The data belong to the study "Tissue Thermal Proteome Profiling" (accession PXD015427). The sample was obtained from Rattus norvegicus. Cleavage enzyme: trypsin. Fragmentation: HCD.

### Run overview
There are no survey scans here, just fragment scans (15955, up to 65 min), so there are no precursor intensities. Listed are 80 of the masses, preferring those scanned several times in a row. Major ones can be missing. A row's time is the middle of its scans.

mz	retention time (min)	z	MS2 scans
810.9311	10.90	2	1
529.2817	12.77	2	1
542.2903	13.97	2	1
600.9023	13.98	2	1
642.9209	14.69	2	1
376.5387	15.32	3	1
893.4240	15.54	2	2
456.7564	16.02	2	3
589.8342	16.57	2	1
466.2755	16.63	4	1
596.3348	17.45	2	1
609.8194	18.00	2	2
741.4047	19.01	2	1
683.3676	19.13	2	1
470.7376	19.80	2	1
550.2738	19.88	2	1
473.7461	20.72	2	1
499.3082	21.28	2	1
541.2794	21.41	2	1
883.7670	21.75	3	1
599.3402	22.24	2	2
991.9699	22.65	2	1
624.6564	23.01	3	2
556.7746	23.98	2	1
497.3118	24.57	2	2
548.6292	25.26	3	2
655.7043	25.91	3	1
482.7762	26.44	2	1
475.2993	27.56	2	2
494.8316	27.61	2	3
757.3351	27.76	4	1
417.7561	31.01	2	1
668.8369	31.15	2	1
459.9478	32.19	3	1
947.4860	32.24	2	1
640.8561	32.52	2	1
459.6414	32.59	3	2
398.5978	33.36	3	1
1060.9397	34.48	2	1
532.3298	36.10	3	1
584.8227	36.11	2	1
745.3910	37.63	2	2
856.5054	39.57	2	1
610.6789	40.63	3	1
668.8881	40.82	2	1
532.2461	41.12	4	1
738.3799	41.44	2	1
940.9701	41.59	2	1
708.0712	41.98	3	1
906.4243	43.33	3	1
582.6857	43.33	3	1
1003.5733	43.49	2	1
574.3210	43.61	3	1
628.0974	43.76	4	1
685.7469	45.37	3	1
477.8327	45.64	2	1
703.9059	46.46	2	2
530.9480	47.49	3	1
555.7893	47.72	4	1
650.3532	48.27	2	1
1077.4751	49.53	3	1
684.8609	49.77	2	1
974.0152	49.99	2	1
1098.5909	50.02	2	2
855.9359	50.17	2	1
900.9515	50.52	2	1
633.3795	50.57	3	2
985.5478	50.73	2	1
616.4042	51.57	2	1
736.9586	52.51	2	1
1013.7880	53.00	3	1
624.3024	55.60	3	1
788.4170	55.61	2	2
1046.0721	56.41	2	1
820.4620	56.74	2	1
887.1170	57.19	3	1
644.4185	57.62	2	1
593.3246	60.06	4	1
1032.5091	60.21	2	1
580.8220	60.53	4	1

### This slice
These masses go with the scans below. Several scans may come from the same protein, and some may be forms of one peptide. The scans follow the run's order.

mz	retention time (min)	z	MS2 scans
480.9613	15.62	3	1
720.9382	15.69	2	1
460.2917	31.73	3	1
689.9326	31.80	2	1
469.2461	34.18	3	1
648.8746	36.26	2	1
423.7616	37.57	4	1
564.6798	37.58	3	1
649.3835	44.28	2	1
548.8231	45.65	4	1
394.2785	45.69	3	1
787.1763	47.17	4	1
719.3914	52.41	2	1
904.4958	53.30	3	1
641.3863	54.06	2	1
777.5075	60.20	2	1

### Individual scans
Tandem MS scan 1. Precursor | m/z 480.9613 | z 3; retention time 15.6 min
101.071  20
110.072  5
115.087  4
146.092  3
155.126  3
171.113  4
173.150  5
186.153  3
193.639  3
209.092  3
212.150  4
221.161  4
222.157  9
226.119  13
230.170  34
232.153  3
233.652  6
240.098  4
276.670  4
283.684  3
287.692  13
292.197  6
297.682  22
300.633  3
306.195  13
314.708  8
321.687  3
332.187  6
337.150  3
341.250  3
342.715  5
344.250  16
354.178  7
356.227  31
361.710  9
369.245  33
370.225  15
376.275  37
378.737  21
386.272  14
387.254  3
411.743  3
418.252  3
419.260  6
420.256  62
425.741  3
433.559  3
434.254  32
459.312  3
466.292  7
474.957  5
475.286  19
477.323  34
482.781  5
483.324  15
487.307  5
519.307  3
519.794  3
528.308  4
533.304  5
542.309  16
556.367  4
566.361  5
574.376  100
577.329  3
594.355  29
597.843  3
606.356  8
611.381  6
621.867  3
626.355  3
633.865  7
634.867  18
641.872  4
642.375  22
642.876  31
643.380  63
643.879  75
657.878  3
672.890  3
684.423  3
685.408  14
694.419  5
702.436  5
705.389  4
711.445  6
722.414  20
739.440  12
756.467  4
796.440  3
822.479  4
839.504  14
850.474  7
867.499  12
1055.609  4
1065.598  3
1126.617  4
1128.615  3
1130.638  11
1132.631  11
Fragment matches: [(376.275, "y1 +K(+229.16)"), (477.323, "y2 +T"), (574.376, "y3 +P"), (287.692, "y3^2"), (702.436, "y4 +Q"), (1055.609, "y7 +PQQ"), (528.308, "y7^2"), (386.272, "b1 +(+229.16)-R"), (193.639, "b1^2"), (483.324, "b2 +P"), (611.381, "b3 +Q"), (306.195, "b3^2"), (739.440, "b4 +Q"), (370.225, "b4^2"), (867.499, "b5 +Q"), (434.254, "b5^2"), (482.781, "b6^2 +P"), (1065.598, "b7 +T"), (533.304, "b7^2"), (459.312, "y2-H2O"), (556.367, "y3-H2O"), (684.423, "y4-H2O"), (685.408, "y4-NH3"), (342.715, "y4-H2O^2"), (519.794, "y7-NH3^2"), (466.292, "b2-NH3"), (233.652, "b2-NH3^2"), (594.355, "b3-NH3"), (297.682, "b3-NH3^2"), (722.414, "b4-NH3"), (361.710, "b4-NH3^2"), (850.474, "b5-NH3"), (425.741, "b5-NH3^2"), (711.445, "a4"), (839.504, "a5"), (474.957, "precursor-H2O^3"), (475.286, "precursor-NH3^3"), (226.119, "PQ internal"), (354.178, "PQQ internal"), (101.071, "immonium Q"), (230.170, "intact tag")]
Assignment: (+229.16)-RPQQQPTK(+229.16)
Confidence: 0.99
Source protein: Thioredoxin-related transmembrane protein 1 (Tmx1, A0A8I6A1Z5)

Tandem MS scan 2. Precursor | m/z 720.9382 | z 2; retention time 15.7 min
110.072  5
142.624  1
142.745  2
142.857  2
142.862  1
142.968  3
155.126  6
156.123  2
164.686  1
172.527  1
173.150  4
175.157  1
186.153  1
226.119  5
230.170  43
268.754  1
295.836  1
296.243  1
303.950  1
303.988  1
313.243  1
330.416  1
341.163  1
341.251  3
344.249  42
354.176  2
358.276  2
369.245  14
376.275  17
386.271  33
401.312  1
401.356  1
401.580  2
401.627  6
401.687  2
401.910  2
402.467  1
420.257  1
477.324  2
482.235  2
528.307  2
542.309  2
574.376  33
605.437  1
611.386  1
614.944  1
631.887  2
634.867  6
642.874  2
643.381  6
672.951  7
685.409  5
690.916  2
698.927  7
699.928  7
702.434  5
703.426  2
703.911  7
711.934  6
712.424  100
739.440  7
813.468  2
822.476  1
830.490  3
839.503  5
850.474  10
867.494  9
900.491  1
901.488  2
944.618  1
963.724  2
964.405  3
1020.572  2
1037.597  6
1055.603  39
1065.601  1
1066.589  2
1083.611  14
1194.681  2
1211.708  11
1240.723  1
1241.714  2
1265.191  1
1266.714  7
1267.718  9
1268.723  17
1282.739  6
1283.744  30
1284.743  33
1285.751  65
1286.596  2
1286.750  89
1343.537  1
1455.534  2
Same neutral mass as scan 1, at another charge and at about the same time. Recurring here: scan 1's b5, b7, y1, y2, y3, y4, y7 and y7^2.
Fragment matches: [(376.275, "y1 +K(+229.16)"), (477.324, "y2 +T"), (574.376, "y3 +P"), (702.434, "y4 +Q"), (830.490, "y5 +Q"), (1055.603, "y7 +PQ"), (528.307, "y7^2"), (386.271, "b1 +(+229.16)-R"), (611.386, "b3 +PQ"), (739.440, "b4 +Q"), (867.494, "b5 +Q"), (1065.601, "b7 +PT"), (685.409, "y4-NH3"), (813.468, "y5-NH3"), (1037.597, "y7-H2O"), (850.474, "b5-NH3"), (358.276, "a1"), (839.503, "a5"), (711.934, "precursor-H2O^2"), (712.424, "precursor-NH3^2"), (354.176, "PQQ internal"), (482.235, "PQQQ internal"), (230.170, "intact tag")]
Assignment: (+229.16)-RPQQQPTK(+229.16)
Confidence: 0.99
Source protein: Thioredoxin-related transmembrane protein 1 (Tmx1, A0A8I6A1Z5)

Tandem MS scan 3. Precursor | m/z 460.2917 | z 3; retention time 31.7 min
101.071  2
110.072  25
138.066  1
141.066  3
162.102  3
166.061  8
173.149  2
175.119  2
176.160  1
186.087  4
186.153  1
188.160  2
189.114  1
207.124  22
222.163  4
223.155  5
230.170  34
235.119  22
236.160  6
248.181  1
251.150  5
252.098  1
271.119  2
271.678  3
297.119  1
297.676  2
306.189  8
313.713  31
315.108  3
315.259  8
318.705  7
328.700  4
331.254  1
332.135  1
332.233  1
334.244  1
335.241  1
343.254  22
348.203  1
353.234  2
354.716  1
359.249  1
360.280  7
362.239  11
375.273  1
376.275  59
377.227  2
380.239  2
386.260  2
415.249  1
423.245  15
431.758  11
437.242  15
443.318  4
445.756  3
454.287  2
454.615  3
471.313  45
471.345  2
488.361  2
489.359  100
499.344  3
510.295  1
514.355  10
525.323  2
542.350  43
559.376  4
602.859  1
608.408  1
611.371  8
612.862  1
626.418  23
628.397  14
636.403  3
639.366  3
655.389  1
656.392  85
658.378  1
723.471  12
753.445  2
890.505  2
Fragment matches: [(376.275, "y1 +K(+229.16)"), (489.359, "y2 +L"), (626.418, "y3 +H"), (313.713, "y3^2"), (723.471, "y4 +P"), (362.239, "y4^2"), (343.254, "b1 +(+229.16)-L"), (471.313, "b2 +Q"), (542.350, "b3 +A"), (656.392, "b4 +N"), (753.445, "b5 +P"), (890.505, "b6 +H"), (445.756, "b6^2"), (359.249, "y1-NH3"), (608.408, "y3-H2O"), (510.295, "y7-NH3^2"), (525.323, "b3-NH3"), (639.366, "b4-NH3"), (437.242, "b6-NH3^2"), (315.259, "a1"), (443.318, "a2"), (514.355, "a3"), (628.397, "a4"), (454.287, "precursor-H2O^3"), (454.615, "precursor-NH3^3"), (186.087, "AN internal"), (207.124, "PH-CO internal"), (223.155, "HL-CO internal"), (235.119, "PH internal"), (251.150, "HL internal"), (348.203, "PHL internal"), (101.071, "immonium Q"), (110.072, "immonium H"), (230.170, "intact tag")]
Assignment: (+229.16)-LQANPHLK(+229.16)
Confidence: 0.99
Source protein: Aminoacylase-1A (Acy1a, Q6AYS7)

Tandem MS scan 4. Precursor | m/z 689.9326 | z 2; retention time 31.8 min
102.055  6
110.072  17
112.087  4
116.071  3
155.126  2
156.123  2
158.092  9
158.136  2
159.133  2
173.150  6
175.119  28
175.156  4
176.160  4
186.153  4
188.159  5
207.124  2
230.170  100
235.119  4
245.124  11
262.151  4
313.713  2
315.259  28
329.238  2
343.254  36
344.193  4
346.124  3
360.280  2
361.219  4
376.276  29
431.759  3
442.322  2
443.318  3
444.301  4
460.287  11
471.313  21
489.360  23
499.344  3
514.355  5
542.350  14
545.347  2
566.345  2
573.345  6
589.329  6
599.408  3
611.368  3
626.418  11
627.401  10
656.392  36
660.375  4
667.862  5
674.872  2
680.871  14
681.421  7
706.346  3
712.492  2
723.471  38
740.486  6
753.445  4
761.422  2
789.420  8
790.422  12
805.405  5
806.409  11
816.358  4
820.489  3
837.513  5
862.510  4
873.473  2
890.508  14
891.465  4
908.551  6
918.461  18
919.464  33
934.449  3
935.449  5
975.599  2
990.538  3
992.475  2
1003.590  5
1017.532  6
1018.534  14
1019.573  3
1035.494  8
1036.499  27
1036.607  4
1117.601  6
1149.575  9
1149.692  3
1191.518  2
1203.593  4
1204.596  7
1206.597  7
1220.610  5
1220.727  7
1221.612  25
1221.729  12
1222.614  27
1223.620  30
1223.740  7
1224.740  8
Same neutral mass as scan 3, in a different charge state and at about the same time. Recurring here: that scan's b3, b4, b5, b6, y1, y2, y3 and y4.
Fragment matches: [(376.276, "y1 +K(+229.16)"), (489.360, "y2 +L"), (626.418, "y3 +H"), (723.471, "y4 +P"), (837.513, "y5 +N"), (908.551, "y6 +A"), (1036.607, "y7 +Q"), (343.254, "b1 +(+229.16)-L"), (471.313, "b2 +Q"), (542.350, "b3 +A"), (656.392, "b4 +N"), (753.445, "b5 +P"), (890.508, "b6 +H"), (1003.590, "b7 +L"), (820.489, "y5-NH3"), (873.473, "b6-NH3"), (315.259, "a1"), (443.318, "a2"), (514.355, "a3"), (862.510, "a6"), (975.599, "a7"), (681.421, "precursor-NH3^2"), (110.072, "immonium H"), (230.170, "intact tag")]
Assignment: (+229.16)-LQANPHLK(+229.16)
Confidence: 0.99
Source protein: Aminoacylase-1A (Acy1a, Q6AYS7)
Another precursor seems to contribute: (+229.16)-ITESEEVVSR (2+), giving y1 175.119, y2 262.151, y3 361.219, b2 444.301, y4 460.287, b3 573.345, y5 589.329, b4 660.375, b5 789.420, y7 805.405, b6 918.461, y8 934.449, b7 1017.532, y9 1035.494

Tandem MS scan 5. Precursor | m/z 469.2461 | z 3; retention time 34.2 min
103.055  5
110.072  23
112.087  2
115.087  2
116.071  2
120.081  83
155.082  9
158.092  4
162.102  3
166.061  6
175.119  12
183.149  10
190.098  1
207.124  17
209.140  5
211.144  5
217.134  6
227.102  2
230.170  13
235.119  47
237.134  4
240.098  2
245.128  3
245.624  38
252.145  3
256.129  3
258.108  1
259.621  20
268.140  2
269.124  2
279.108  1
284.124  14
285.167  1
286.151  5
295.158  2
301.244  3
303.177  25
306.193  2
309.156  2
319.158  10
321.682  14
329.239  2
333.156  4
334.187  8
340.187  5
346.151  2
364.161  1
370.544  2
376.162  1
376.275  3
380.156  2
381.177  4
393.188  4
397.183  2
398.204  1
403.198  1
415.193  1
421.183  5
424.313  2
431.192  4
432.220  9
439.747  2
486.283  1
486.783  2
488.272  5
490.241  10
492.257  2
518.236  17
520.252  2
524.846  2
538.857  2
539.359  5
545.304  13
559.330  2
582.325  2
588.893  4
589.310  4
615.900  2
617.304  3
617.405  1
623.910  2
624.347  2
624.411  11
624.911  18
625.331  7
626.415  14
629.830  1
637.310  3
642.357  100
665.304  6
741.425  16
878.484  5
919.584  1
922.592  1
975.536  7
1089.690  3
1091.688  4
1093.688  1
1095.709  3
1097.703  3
Fragment matches: [(175.119, "y1 +R"), (303.177, "y2 +Q"), (432.220, "y3 +E"), (545.304, "y4 +L"), (642.357, "y5 +P"), (321.682, "y5^2"), (741.425, "y6 +V"), (878.484, "y7 +H"), (439.747, "y7^2"), (975.536, "y8 +P"), (488.272, "y8^2"), (629.830, "y11^2 +PGE"), (245.128, "b2 +FP"), (431.192, "b4 +GE"), (665.304, "b6 +PH"), (333.156, "b6^2"), (158.092, "y1-NH3"), (285.167, "y2-H2O"), (286.151, "y2-NH3"), (415.193, "y3-NH3"), (624.347, "y5-H2O"), (625.331, "y5-NH3"), (217.134, "a2"), (403.198, "a4"), (637.310, "a6"), (155.082, "PG internal"), (183.149, "PL-CO internal"), (207.124, "PH-CO internal"), (209.140, "HV-CO internal"), (211.144, "PL internal"), (227.102, "EP internal"), (235.119, "PH internal"), (237.134, "HV internal"), (240.098, "EQ-H2O internal"), (258.108, "EQ internal"), (284.124, "PGE internal"), (334.187, "PHV internal"), (340.187, "PLE internal"), (346.151, "EPH-H2O internal"), (364.161, "EPH internal"), (381.177, "PGEP internal"), (421.183, "GEPH internal"), (518.236, "PGEPH internal"), (617.304, "PGEPHV internal"), (110.072, "immonium H"), (112.087, "immonium R-NH3"), (120.081, "immonium F")]
Assignment: FPGEPHVPLEQR
Confidence: 0.99
Source protein: 5', 3'-nucleotidase, cytosolic (Nt5c, D3ZWR1)

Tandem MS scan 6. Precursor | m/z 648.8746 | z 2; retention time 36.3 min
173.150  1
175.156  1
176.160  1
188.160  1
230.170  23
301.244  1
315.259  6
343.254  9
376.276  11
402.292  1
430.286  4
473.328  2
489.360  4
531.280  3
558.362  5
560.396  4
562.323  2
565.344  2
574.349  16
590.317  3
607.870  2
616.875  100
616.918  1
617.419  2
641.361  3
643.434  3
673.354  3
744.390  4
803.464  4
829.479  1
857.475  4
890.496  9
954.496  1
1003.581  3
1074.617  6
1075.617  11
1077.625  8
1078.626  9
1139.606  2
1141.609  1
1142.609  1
Fragment matches: [(376.276, "y1 +K(+229.16)"), (489.360, "y2 +I"), (560.396, "y3 +A"), (954.496, "y6 +SC(+57.02)M(+15.99)"), (343.254, "b1 +(+229.16)-L"), (430.286, "b2 +S"), (590.317, "b3 +C(+57.02)"), (643.434, "y4-CH4SO"), (803.464, "y5-CH4SO"), (890.496, "y6-CH4SO"), (673.354, "b4-CH4SO"), (744.390, "b5-CH4SO"), (857.475, "b6-CH4SO"), (315.259, "a1"), (402.292, "a2"), (562.323, "a3"), (616.875, "precursor-CH4SO^2"), (230.170, "intact tag")]
Assignment: (+229.16)-LSC(+57.02)M(+15.99)AIK(+229.16)
Confidence: 0.98
Source protein: Biotinidase (Btd, Q5FVF9)

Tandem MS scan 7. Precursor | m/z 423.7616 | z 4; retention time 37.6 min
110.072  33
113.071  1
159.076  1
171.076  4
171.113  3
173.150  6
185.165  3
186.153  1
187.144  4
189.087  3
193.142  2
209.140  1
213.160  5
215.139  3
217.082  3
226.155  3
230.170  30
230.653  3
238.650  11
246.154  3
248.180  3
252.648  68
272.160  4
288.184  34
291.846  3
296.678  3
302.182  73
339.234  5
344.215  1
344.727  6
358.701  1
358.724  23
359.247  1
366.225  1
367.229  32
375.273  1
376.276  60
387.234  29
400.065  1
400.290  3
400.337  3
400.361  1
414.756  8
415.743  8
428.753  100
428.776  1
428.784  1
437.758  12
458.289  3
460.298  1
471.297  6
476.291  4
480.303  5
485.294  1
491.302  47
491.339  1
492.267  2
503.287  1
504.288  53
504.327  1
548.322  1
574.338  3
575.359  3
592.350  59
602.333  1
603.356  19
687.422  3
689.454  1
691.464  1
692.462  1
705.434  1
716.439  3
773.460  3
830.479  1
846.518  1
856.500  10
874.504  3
Fragment matches: [(376.276, "y1 +K(+229.16)"), (491.302, "y2 +D"), (246.154, "y2^2"), (592.350, "y3 +T"), (296.678, "y3^2"), (705.434, "y4 +I"), (367.229, "b1 +(+229.16)-H"), (504.288, "b2 +H"), (252.648, "b2^2"), (603.356, "b3 +V"), (302.182, "b3^2"), (716.439, "b4 +L"), (358.724, "b4^2"), (773.460, "b5 +G"), (387.234, "b5^2"), (874.504, "b6 +T"), (437.758, "b6^2"), (359.247, "y1-NH3"), (574.338, "y3-H2O"), (687.422, "y4-H2O"), (344.215, "y4-H2O^2"), (856.500, "b6-H2O"), (428.753, "b6-H2O^2"), (485.294, "b7-H2O^2"), (339.234, "a1"), (476.291, "a2"), (575.359, "a3"), (846.518, "precursor^2"), (159.076, "GT internal"), (171.113, "LG internal"), (185.165, "VL-CO internal"), (187.144, "TI-CO internal"), (189.087, "TD-CO internal"), (213.160, "VL internal"), (215.139, "TI internal"), (217.082, "TD internal"), (272.160, "LGT internal"), (110.072, "immonium H"), (230.170, "intact tag")]
Assignment: (+229.16)-HHVLGTIITDK(+229.16)
Confidence: 0.99
Source protein: Nodal modulator 1 (Nomo1, D3ZSA9)

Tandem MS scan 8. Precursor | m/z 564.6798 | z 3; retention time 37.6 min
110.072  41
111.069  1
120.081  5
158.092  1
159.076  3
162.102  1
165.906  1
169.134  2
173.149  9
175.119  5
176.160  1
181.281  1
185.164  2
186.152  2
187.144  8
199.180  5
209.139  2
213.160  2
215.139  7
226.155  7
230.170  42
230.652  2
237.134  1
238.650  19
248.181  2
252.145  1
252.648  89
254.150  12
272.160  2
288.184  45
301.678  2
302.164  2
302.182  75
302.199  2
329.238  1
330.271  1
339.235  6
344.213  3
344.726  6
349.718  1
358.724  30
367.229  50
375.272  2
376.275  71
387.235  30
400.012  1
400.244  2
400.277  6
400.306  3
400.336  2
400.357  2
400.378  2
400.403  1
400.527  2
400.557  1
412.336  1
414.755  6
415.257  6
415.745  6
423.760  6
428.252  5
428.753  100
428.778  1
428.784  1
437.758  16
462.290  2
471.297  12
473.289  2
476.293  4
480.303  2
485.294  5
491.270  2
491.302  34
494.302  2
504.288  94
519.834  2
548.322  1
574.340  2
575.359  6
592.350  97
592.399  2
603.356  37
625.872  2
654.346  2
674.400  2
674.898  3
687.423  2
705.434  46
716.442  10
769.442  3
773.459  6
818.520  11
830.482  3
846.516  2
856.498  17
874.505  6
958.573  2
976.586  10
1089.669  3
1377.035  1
The same neutral mass as scan 7, in a different charge state and at about the same time. The peaks in common include scan 7's b5, b5^2, b6, b6^2, y1, y2, y3 and y4.
Fragment matches: [(376.275, "y1 +K(+229.16)"), (491.302, "y2 +D"), (592.350, "y3 +T"), (705.434, "y4 +I"), (818.520, "y5 +I"), (976.586, "y7 +GT"), (1089.669, "y8 +L"), (367.229, "b1 +(+229.16)-H"), (504.288, "b2 +H"), (252.648, "b2^2"), (603.356, "b3 +V"), (302.182, "b3^2"), (716.442, "b4 +L"), (358.724, "b4^2"), (773.459, "b5 +G"), (387.235, "b5^2"), (874.505, "b6 +T"), (437.758, "b6^2"), (494.302, "b7^2 +I"), (473.289, "y2-H2O"), (574.340, "y3-H2O"), (687.423, "y4-H2O"), (344.213, "y4-H2O^2"), (958.573, "y7-H2O"), (349.718, "b4-H2O^2"), (856.498, "b6-H2O"), (428.753, "b6-H2O^2"), (485.294, "b7-H2O^2"), (339.235, "a1"), (476.293, "a2"), (575.359, "a3"), (846.516, "precursor^2"), (159.076, "GT internal"), (185.164, "VL-CO internal"), (187.144, "TI-CO internal"), (209.139, "HV-CO internal"), (213.160, "VL internal"), (215.139, "TI internal"), (237.134, "HV internal"), (254.150, "LGT-H2O internal"), (272.160, "LGT internal"), (110.072, "immonium H"), (230.170, "intact tag")]
Assignment: (+229.16)-HHVLGTIITDK(+229.16)
Confidence: 0.99
Source protein: Nodal modulator 1 (Nomo1, D3ZSA9)

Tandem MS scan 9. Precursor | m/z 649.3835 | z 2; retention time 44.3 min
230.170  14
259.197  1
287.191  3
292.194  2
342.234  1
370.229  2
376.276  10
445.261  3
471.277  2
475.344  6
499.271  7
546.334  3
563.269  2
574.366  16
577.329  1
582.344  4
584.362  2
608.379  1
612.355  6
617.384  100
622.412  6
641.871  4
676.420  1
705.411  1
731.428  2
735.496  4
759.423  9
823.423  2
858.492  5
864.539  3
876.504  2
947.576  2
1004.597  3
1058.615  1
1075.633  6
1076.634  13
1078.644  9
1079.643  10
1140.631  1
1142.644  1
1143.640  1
Fragment matches: [(376.276, "y1 +K(+229.16)"), (475.344, "y2 +V"), (622.412, "y3 +F"), (735.496, "y4 +L"), (864.539, "y5 +E"), (287.191, "b1 +(+229.16)-G"), (563.269, "b3 +M(+15.99)E"), (823.423, "b5 +LF"), (947.576, "y6-CH4SO"), (370.229, "b2-CH4SO"), (499.271, "b3-CH4SO"), (612.355, "b4-CH4SO"), (759.423, "b5-CH4SO"), (858.492, "b6-CH4SO"), (259.197, "a1"), (617.384, "precursor-CH4SO^2"), (230.170, "intact tag")]
Assignment: (+229.16)-GM(+15.99)ELFVK(+229.16)
Confidence: 0.90
Source protein: Aminoacylase-1A (Acy1a, Q6AYS7)

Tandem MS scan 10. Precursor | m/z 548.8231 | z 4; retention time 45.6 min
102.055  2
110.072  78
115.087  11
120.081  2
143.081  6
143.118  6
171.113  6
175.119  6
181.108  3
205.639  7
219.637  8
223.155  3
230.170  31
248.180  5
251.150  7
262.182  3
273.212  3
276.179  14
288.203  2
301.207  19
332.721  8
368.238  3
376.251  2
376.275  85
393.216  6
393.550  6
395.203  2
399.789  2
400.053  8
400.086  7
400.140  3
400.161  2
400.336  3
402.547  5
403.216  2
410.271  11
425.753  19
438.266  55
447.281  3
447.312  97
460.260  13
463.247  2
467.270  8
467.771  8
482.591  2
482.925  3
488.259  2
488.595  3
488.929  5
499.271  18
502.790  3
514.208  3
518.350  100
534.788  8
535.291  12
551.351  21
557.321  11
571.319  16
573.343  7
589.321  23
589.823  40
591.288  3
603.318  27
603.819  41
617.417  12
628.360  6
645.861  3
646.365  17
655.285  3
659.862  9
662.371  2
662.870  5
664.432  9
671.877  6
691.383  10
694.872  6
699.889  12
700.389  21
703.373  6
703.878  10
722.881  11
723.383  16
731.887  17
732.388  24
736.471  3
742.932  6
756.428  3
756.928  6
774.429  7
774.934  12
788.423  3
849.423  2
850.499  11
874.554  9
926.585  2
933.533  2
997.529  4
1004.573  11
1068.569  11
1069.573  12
Fragment matches: [(376.275, "y1 +K(+229.16)"), (447.312, "y2 +A"), (518.350, "y3 +A"), (617.417, "y4 +V"), (874.554, "y7 +SGL"), (301.207, "b1 +(+229.16)-A"), (438.266, "b2 +H"), (219.637, "b2^2"), (551.351, "b3 +L"), (276.179, "b3^2"), (664.432, "b4 +L"), (332.721, "b4^2"), (368.238, "b5^2 +A"), (850.499, "b6 +D"), (425.753, "b6^2"), (997.529, "b7 +M(+15.99)"), (499.271, "b7^2"), (1068.569, "b8 +A"), (534.788, "b8^2"), (603.318, "b9^2 +H"), (402.547, "b9^3"), (659.862, "b10^2 +I"), (703.373, "b11^2 +S"), (731.887, "b12^2 +G"), (488.259, "b12^3"), (788.423, "b13^2 +L"), (933.533, "b7-CH4SO"), (1004.573, "b8-CH4SO"), (722.881, "b12-H2O^2"), (273.212, "a1"), (410.271, "a2"), (115.087, "AA-CO internal"), (143.081, "AA internal"), (143.118, "GL-CO internal"), (171.113, "GL internal"), (223.155, "HL-CO internal"), (251.150, "HL internal"), (395.203, "HISG internal"), (110.072, "immonium H"), (230.170, "intact tag"), (488.595, "b12^3+i"), (723.383, "b12-H2O^2+i"), (732.388, "b12^2+i"), (1069.573, "b8+i")]
Assignment: (+229.16)-AHLLADM(+15.99)AHISGLVAAK(+229.16)
Confidence: 0.99
Source protein: Serine hydroxymethyltransferase (Shmt2, A6HQW0)

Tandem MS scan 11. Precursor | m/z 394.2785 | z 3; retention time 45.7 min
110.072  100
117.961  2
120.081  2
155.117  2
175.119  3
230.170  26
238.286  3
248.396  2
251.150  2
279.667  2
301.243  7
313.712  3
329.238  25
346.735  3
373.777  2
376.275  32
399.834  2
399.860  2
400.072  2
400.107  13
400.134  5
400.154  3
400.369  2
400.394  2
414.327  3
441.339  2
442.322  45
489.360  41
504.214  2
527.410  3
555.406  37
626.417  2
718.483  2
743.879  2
Fragment matches: no ion series assigned
Assignment: unidentified

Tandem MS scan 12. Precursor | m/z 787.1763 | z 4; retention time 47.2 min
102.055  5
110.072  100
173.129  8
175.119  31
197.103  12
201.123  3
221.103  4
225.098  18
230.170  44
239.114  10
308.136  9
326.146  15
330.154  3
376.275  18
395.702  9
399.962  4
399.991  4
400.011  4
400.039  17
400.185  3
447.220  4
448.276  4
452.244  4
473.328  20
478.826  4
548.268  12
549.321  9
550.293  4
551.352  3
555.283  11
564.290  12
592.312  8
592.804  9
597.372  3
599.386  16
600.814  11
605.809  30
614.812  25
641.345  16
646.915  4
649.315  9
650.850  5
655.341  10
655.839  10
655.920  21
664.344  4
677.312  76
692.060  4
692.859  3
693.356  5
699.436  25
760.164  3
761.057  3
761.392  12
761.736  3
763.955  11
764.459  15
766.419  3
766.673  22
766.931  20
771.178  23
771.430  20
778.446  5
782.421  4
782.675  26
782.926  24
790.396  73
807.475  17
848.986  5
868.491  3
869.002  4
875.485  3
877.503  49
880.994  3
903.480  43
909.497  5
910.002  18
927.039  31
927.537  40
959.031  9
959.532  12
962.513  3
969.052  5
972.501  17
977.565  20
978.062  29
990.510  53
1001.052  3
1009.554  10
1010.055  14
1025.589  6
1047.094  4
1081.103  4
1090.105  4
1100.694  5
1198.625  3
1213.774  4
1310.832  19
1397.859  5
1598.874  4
Fragment matches: [(175.119, "y1 +R"), (599.386, "y5"), (478.826, "y6^2 +K(+229.16)"), (1100.694, "y8 +GS"), (1213.774, "y9 +L"), (1310.832, "y10 +P"), (655.920, "y10^2"), (1397.859, "y11 +S"), (699.436, "y11^2"), (763.955, "y12^2 +E"), (807.475, "y13^2 +S"), (880.994, "y14^2 +M(+15.99)"), (909.497, "y15^2 +G"), (959.031, "y16^2 +V"), (1009.554, "y17^2 +T"), (447.220, "b2 +(+229.16)-GC(+57.02)"), (548.268, "b3 +T"), (677.312, "b4 +E"), (790.396, "b5 +I"), (903.480, "b6 +I"), (990.510, "b7 +S"), (564.290, "b8^2 +H"), (614.812, "b9^2 +T"), (664.344, "b10^2 +V"), (692.859, "b11^2 +G"), (646.915, "y10-H2O^2"), (848.986, "y14-CH4SO^2"), (877.503, "y15-CH4SO^2"), (927.039, "y16-CH4SO^2"), (977.565, "y17-CH4SO^2"), (1001.052, "y17-NH3^2"), (972.501, "b7-H2O"), (555.283, "b8-H2O^2"), (605.809, "b9-H2O^2"), (655.341, "b10-H2O^2"), (649.315, "a4"), (875.485, "a6"), (962.513, "a7"), (782.421, "precursor-H2O^4"), (782.675, "precursor-NH3^4"), (173.129, "IS-CO internal"), (197.103, "SH-CO internal"), (201.123, "IS internal"), (221.103, "HT-H2O internal"), (225.098, "SH internal"), (239.114, "HT internal"), (308.136, "SHT-H2O internal"), (326.146, "SHT internal"), (102.055, "immonium E"), (110.072, "immonium H"), (230.170, "intact tag"), (655.839, "b10-H2O^2+i"), (693.356, "b11^2+i"), (764.459, "y12^2+i"), (782.926, "precursor-NH3^4+i"), (910.002, "y15^2+i"), (927.537, "y16-CH4SO^2+i"), (959.532, "y16^2+i"), (978.062, "y17-CH4SO^2+i"), (1010.055, "y17^2+i")]
Assignment: (+229.16)-GC(+57.02)TEIISHTVGM(+15.99)SESPLGSK(+229.16)PTLLR as its M+1 isotope
Confidence: 0.99
Source protein: Tensin 3 (Tns3, A0A8I6A502)

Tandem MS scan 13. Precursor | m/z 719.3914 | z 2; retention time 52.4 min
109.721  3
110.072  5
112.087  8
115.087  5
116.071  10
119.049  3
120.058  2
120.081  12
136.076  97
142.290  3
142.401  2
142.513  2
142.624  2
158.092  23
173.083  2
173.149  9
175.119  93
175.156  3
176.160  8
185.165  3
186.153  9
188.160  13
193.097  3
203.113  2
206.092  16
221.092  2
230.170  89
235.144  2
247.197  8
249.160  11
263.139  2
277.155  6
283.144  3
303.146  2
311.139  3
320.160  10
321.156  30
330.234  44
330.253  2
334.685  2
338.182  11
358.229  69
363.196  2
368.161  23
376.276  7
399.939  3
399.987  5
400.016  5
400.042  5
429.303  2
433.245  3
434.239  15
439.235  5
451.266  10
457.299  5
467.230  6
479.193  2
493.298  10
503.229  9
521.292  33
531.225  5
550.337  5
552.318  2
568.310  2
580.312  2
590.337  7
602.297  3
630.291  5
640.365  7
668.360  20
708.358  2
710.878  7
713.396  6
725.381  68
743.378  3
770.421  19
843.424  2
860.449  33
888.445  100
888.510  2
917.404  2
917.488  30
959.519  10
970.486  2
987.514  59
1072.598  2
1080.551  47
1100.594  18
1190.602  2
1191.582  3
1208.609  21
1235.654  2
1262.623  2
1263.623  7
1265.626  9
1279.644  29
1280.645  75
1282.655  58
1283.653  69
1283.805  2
Fragment matches: [(175.119, "y1 +R"), (338.182, "y2 +Y"), (451.266, "y3 +L"), (550.337, "y4 +V"), (713.396, "y5 +Y"), (770.421, "y6 +G"), (917.488, "y7 +F"), (1080.551, "y8 +Y"), (358.229, "b1 +(+229.16)-Q"), (521.292, "b2 +Y"), (668.360, "b3 +F"), (725.381, "b4 +G"), (888.445, "b5 +Y"), (987.514, "b6 +V"), (1100.594, "b7 +L"), (158.092, "y1-NH3"), (321.156, "y2-NH3"), (434.239, "y3-NH3"), (708.358, "b4-NH3"), (970.486, "b6-NH3"), (330.234, "a1"), (493.298, "a2"), (640.365, "a3"), (860.449, "a5"), (959.519, "a6"), (1072.598, "a7"), (710.878, "precursor-NH3^2"), (193.097, "GY-CO internal"), (221.092, "GY internal"), (235.144, "YV-CO internal"), (249.160, "LY-CO internal"), (263.139, "YV internal"), (277.155, "LY internal"), (283.144, "YF-CO internal"), (311.139, "YF internal"), (320.160, "GYV internal"), (368.161, "YFG internal"), (433.245, "GYVL internal"), (467.230, "FGYV internal"), (531.225, "YFGY internal"), (112.087, "immonium R-NH3"), (120.081, "immonium F"), (136.076, "immonium Y"), (230.170, "intact tag")]
Assignment: (+229.16)-QYFGYVLYR
Confidence: 0.99
Source protein: Beta-galactosidase (Glb1, A6I3N5)

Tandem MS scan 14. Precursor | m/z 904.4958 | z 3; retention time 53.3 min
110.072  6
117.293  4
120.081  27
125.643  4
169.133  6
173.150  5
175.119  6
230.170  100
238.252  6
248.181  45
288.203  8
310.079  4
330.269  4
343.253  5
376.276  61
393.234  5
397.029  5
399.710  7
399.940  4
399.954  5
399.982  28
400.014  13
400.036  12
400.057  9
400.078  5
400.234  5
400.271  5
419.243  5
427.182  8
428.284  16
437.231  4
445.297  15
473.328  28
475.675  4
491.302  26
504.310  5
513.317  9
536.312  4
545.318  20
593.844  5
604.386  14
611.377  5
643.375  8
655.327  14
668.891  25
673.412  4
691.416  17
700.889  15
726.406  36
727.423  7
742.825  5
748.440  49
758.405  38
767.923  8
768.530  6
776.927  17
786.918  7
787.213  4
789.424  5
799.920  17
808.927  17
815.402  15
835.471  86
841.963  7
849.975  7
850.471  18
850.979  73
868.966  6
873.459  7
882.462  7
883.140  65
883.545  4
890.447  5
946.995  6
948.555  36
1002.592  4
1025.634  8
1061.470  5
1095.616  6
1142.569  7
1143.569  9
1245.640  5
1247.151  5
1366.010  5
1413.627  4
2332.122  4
Fragment matches: [(376.276, "y1 +K(+229.16)"), (491.302, "y2 +D"), (604.386, "y3 +L"), (691.416, "y4 +S"), (748.440, "y5 +G"), (835.471, "y6 +S"), (948.555, "y7 +I"), (1095.616, "y8 +F"), (768.530, "b5"), (428.284, "b6^2 +S"), (1002.592, "b7 +M(+15.99)"), (545.318, "b8^2 +S"), (593.844, "b9^2 +P"), (643.375, "b10^2 +V"), (700.889, "b11^2 +D"), (758.405, "b12^2 +D"), (808.927, "b13^2 +T"), (882.462, "b14^2 +F"), (673.412, "y4-H2O"), (1025.634, "b8-CH4SO"), (536.312, "b8-H2O^2"), (799.920, "b13-H2O^2"), (873.459, "b14-H2O^2"), (427.182, "PVDD internal"), (120.081, "immonium F"), (230.170, "intact tag")]
Assignment: (+229.16)-RVVALSM(+15.99)SPVDDTFISGSLDK(+229.16)
Confidence: 0.99
Source protein: WD repeat-containing protein 82 (Wdr82, M0R565)

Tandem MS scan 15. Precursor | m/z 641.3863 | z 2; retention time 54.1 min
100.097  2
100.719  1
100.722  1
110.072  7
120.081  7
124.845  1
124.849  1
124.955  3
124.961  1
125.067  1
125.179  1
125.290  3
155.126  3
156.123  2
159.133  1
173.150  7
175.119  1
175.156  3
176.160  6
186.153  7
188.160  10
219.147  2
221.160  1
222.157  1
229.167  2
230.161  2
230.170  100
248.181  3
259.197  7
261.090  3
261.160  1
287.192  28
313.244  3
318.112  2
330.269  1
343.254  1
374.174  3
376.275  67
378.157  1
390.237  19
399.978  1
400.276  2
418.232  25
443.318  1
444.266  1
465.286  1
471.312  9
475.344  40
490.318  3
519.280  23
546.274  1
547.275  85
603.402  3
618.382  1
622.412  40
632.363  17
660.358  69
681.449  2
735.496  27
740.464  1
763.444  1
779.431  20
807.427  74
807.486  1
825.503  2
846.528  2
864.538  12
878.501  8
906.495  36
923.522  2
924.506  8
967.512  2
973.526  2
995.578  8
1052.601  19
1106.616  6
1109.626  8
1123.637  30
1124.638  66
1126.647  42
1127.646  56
Against scan 9, this peptide measures about 15.99 Da lighter. Shared peaks include that scan's b1, y1, y2, y3, y4 and y5. Shifted by that mass: that scan's b3 to 547.275, b5 to 807.427.
Fragment matches: [(376.275, "y1 +K(+229.16)"), (475.344, "y2 +V"), (622.412, "y3 +F"), (735.496, "y4 +L"), (864.538, "y5 +E"), (995.578, "y6 +M"), (287.192, "b1 +(+229.16)-G"), (418.232, "b2 +M"), (547.275, "b3 +E"), (660.358, "b4 +L"), (807.427, "b5 +F"), (906.495, "b6 +V"), (846.528, "y5-H2O"), (259.197, "a1"), (390.237, "a2"), (519.280, "a3"), (632.363, "a4"), (779.431, "a5"), (878.501, "a6"), (261.090, "ME internal"), (261.160, "LF internal"), (374.174, "MEL internal"), (120.081, "immonium F"), (230.170, "intact tag")]
Assignment: (+229.16)-GMELFVK(+229.16)
Confidence: 0.99
Source protein: Aminoacylase-1A (Acy1a, Q6AYS7)

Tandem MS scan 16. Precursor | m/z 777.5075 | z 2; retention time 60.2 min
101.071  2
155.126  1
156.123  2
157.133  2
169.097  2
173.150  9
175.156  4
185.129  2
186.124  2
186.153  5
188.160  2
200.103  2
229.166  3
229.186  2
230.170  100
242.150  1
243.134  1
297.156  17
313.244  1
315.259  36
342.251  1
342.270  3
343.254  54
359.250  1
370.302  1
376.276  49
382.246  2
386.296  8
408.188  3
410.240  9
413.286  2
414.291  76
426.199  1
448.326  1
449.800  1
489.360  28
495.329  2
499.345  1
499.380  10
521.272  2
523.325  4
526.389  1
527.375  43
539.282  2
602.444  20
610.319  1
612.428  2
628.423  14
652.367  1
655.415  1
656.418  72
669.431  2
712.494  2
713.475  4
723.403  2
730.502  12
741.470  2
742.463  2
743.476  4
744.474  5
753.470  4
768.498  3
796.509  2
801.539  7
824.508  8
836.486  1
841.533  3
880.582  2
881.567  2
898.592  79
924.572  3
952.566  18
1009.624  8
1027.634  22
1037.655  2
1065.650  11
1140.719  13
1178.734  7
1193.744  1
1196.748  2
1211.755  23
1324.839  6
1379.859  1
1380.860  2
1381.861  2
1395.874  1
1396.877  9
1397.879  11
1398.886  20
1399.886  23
Fragment matches: [(376.276, "y1 +K(+229.16)"), (489.360, "y2 +L"), (602.444, "y3 +L"), (730.502, "y4 +Q"), (801.539, "y5 +A"), (898.592, "y6 +P"), (449.800, "y6^2"), (1027.634, "y7 +E"), (1140.719, "y8 +I"), (1211.755, "y9 +A"), (343.254, "b1 +(+229.16)-I"), (414.291, "b2 +A"), (527.375, "b3 +I"), (656.418, "b4 +E"), (753.470, "b5 +P"), (824.508, "b6 +A"), (952.566, "b7 +Q"), (1065.650, "b8 +L"), (1178.734, "b9 +L"), (359.250, "y1-NH3"), (712.494, "y4-H2O"), (713.475, "y4-NH3"), (881.567, "y6-NH3"), (1009.624, "y7-H2O"), (1193.744, "y9-H2O"), (315.259, "a1"), (386.296, "a2"), (499.380, "a3"), (628.423, "a4"), (796.509, "a6"), (924.572, "a7"), (1037.655, "a8"), (768.498, "precursor-H2O^2"), (157.133, "AI-CO internal"), (169.097, "PA internal"), (185.129, "AI internal"), (200.103, "AQ internal"), (242.150, "QL internal"), (243.134, "IE internal"), (297.156, "PAQ internal"), (410.240, "PAQL internal"), (426.199, "EPAQ internal"), (523.325, "PAQLL internal"), (101.071, "immonium Q"), (230.170, "intact tag")]
Assignment: (+229.16)-IAIEPAQLLK(+229.16)
Confidence: 0.99
Source protein: Tensin 3 (Tns3, A0A8I6A502)

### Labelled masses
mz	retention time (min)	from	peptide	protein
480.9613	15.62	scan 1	(+229.16)-RPQQQPTK(+229.16)	Tmx1
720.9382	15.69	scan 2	(+229.16)-RPQQQPTK(+229.16)	Tmx1
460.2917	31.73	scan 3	(+229.16)-LQANPHLK(+229.16)	Acy1a
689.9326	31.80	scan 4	(+229.16)-LQANPHLK(+229.16)	Acy1a
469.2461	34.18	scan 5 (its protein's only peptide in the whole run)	FPGEPHVPLEQR	Nt5c (rests on one peptide)
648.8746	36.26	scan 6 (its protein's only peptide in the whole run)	(+229.16)-LSC(+57.02)M(+15.99)AIK(+229.16)	Btd (rests on one peptide)
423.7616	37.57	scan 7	(+229.16)-HHVLGTIITDK(+229.16)	Nomo1
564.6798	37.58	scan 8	(+229.16)-HHVLGTIITDK(+229.16)	Nomo1
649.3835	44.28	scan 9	(+229.16)-GM(+15.99)ELFVK(+229.16)	Acy1a
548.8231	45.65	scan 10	(+229.16)-AHLLADM(+15.99)AHISGLVAAK(+229.16)	Shmt2
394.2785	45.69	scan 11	unlabelled	-
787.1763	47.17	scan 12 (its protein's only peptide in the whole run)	(+229.16)-GC(+57.02)TEIISHTVGM(+15.99)SESPLGSK(+229.16)PTLLR as its M+1 isotope	Tns3 (rests on one peptide)
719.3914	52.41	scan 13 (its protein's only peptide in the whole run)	(+229.16)-QYFGYVLYR	Glb1 (rests on one peptide)
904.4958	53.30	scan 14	(+229.16)-RVVALSM(+15.99)SPVDDTFISGSLDK(+229.16)	Wdr82
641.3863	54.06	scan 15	(+229.16)-GMELFVK(+229.16)	Acy1a
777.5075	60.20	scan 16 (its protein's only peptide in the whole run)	(+229.16)-IAIEPAQLLK(+229.16)	Tns3 (rests on one peptide)

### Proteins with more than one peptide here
- Scans 3, 4, 9 and 15: 2 peptides of Aminoacylase-1A (Acy1a, Q6AYS7). These scans cover residues 154-160 and 237-244 of its 408 residues.
- Scans 12 and 16: 2 peptides of Tensin 3 (Tns3, A0A8I6A502). These scans cover residues 379-388 and 1035-1059 of its 1595 residues.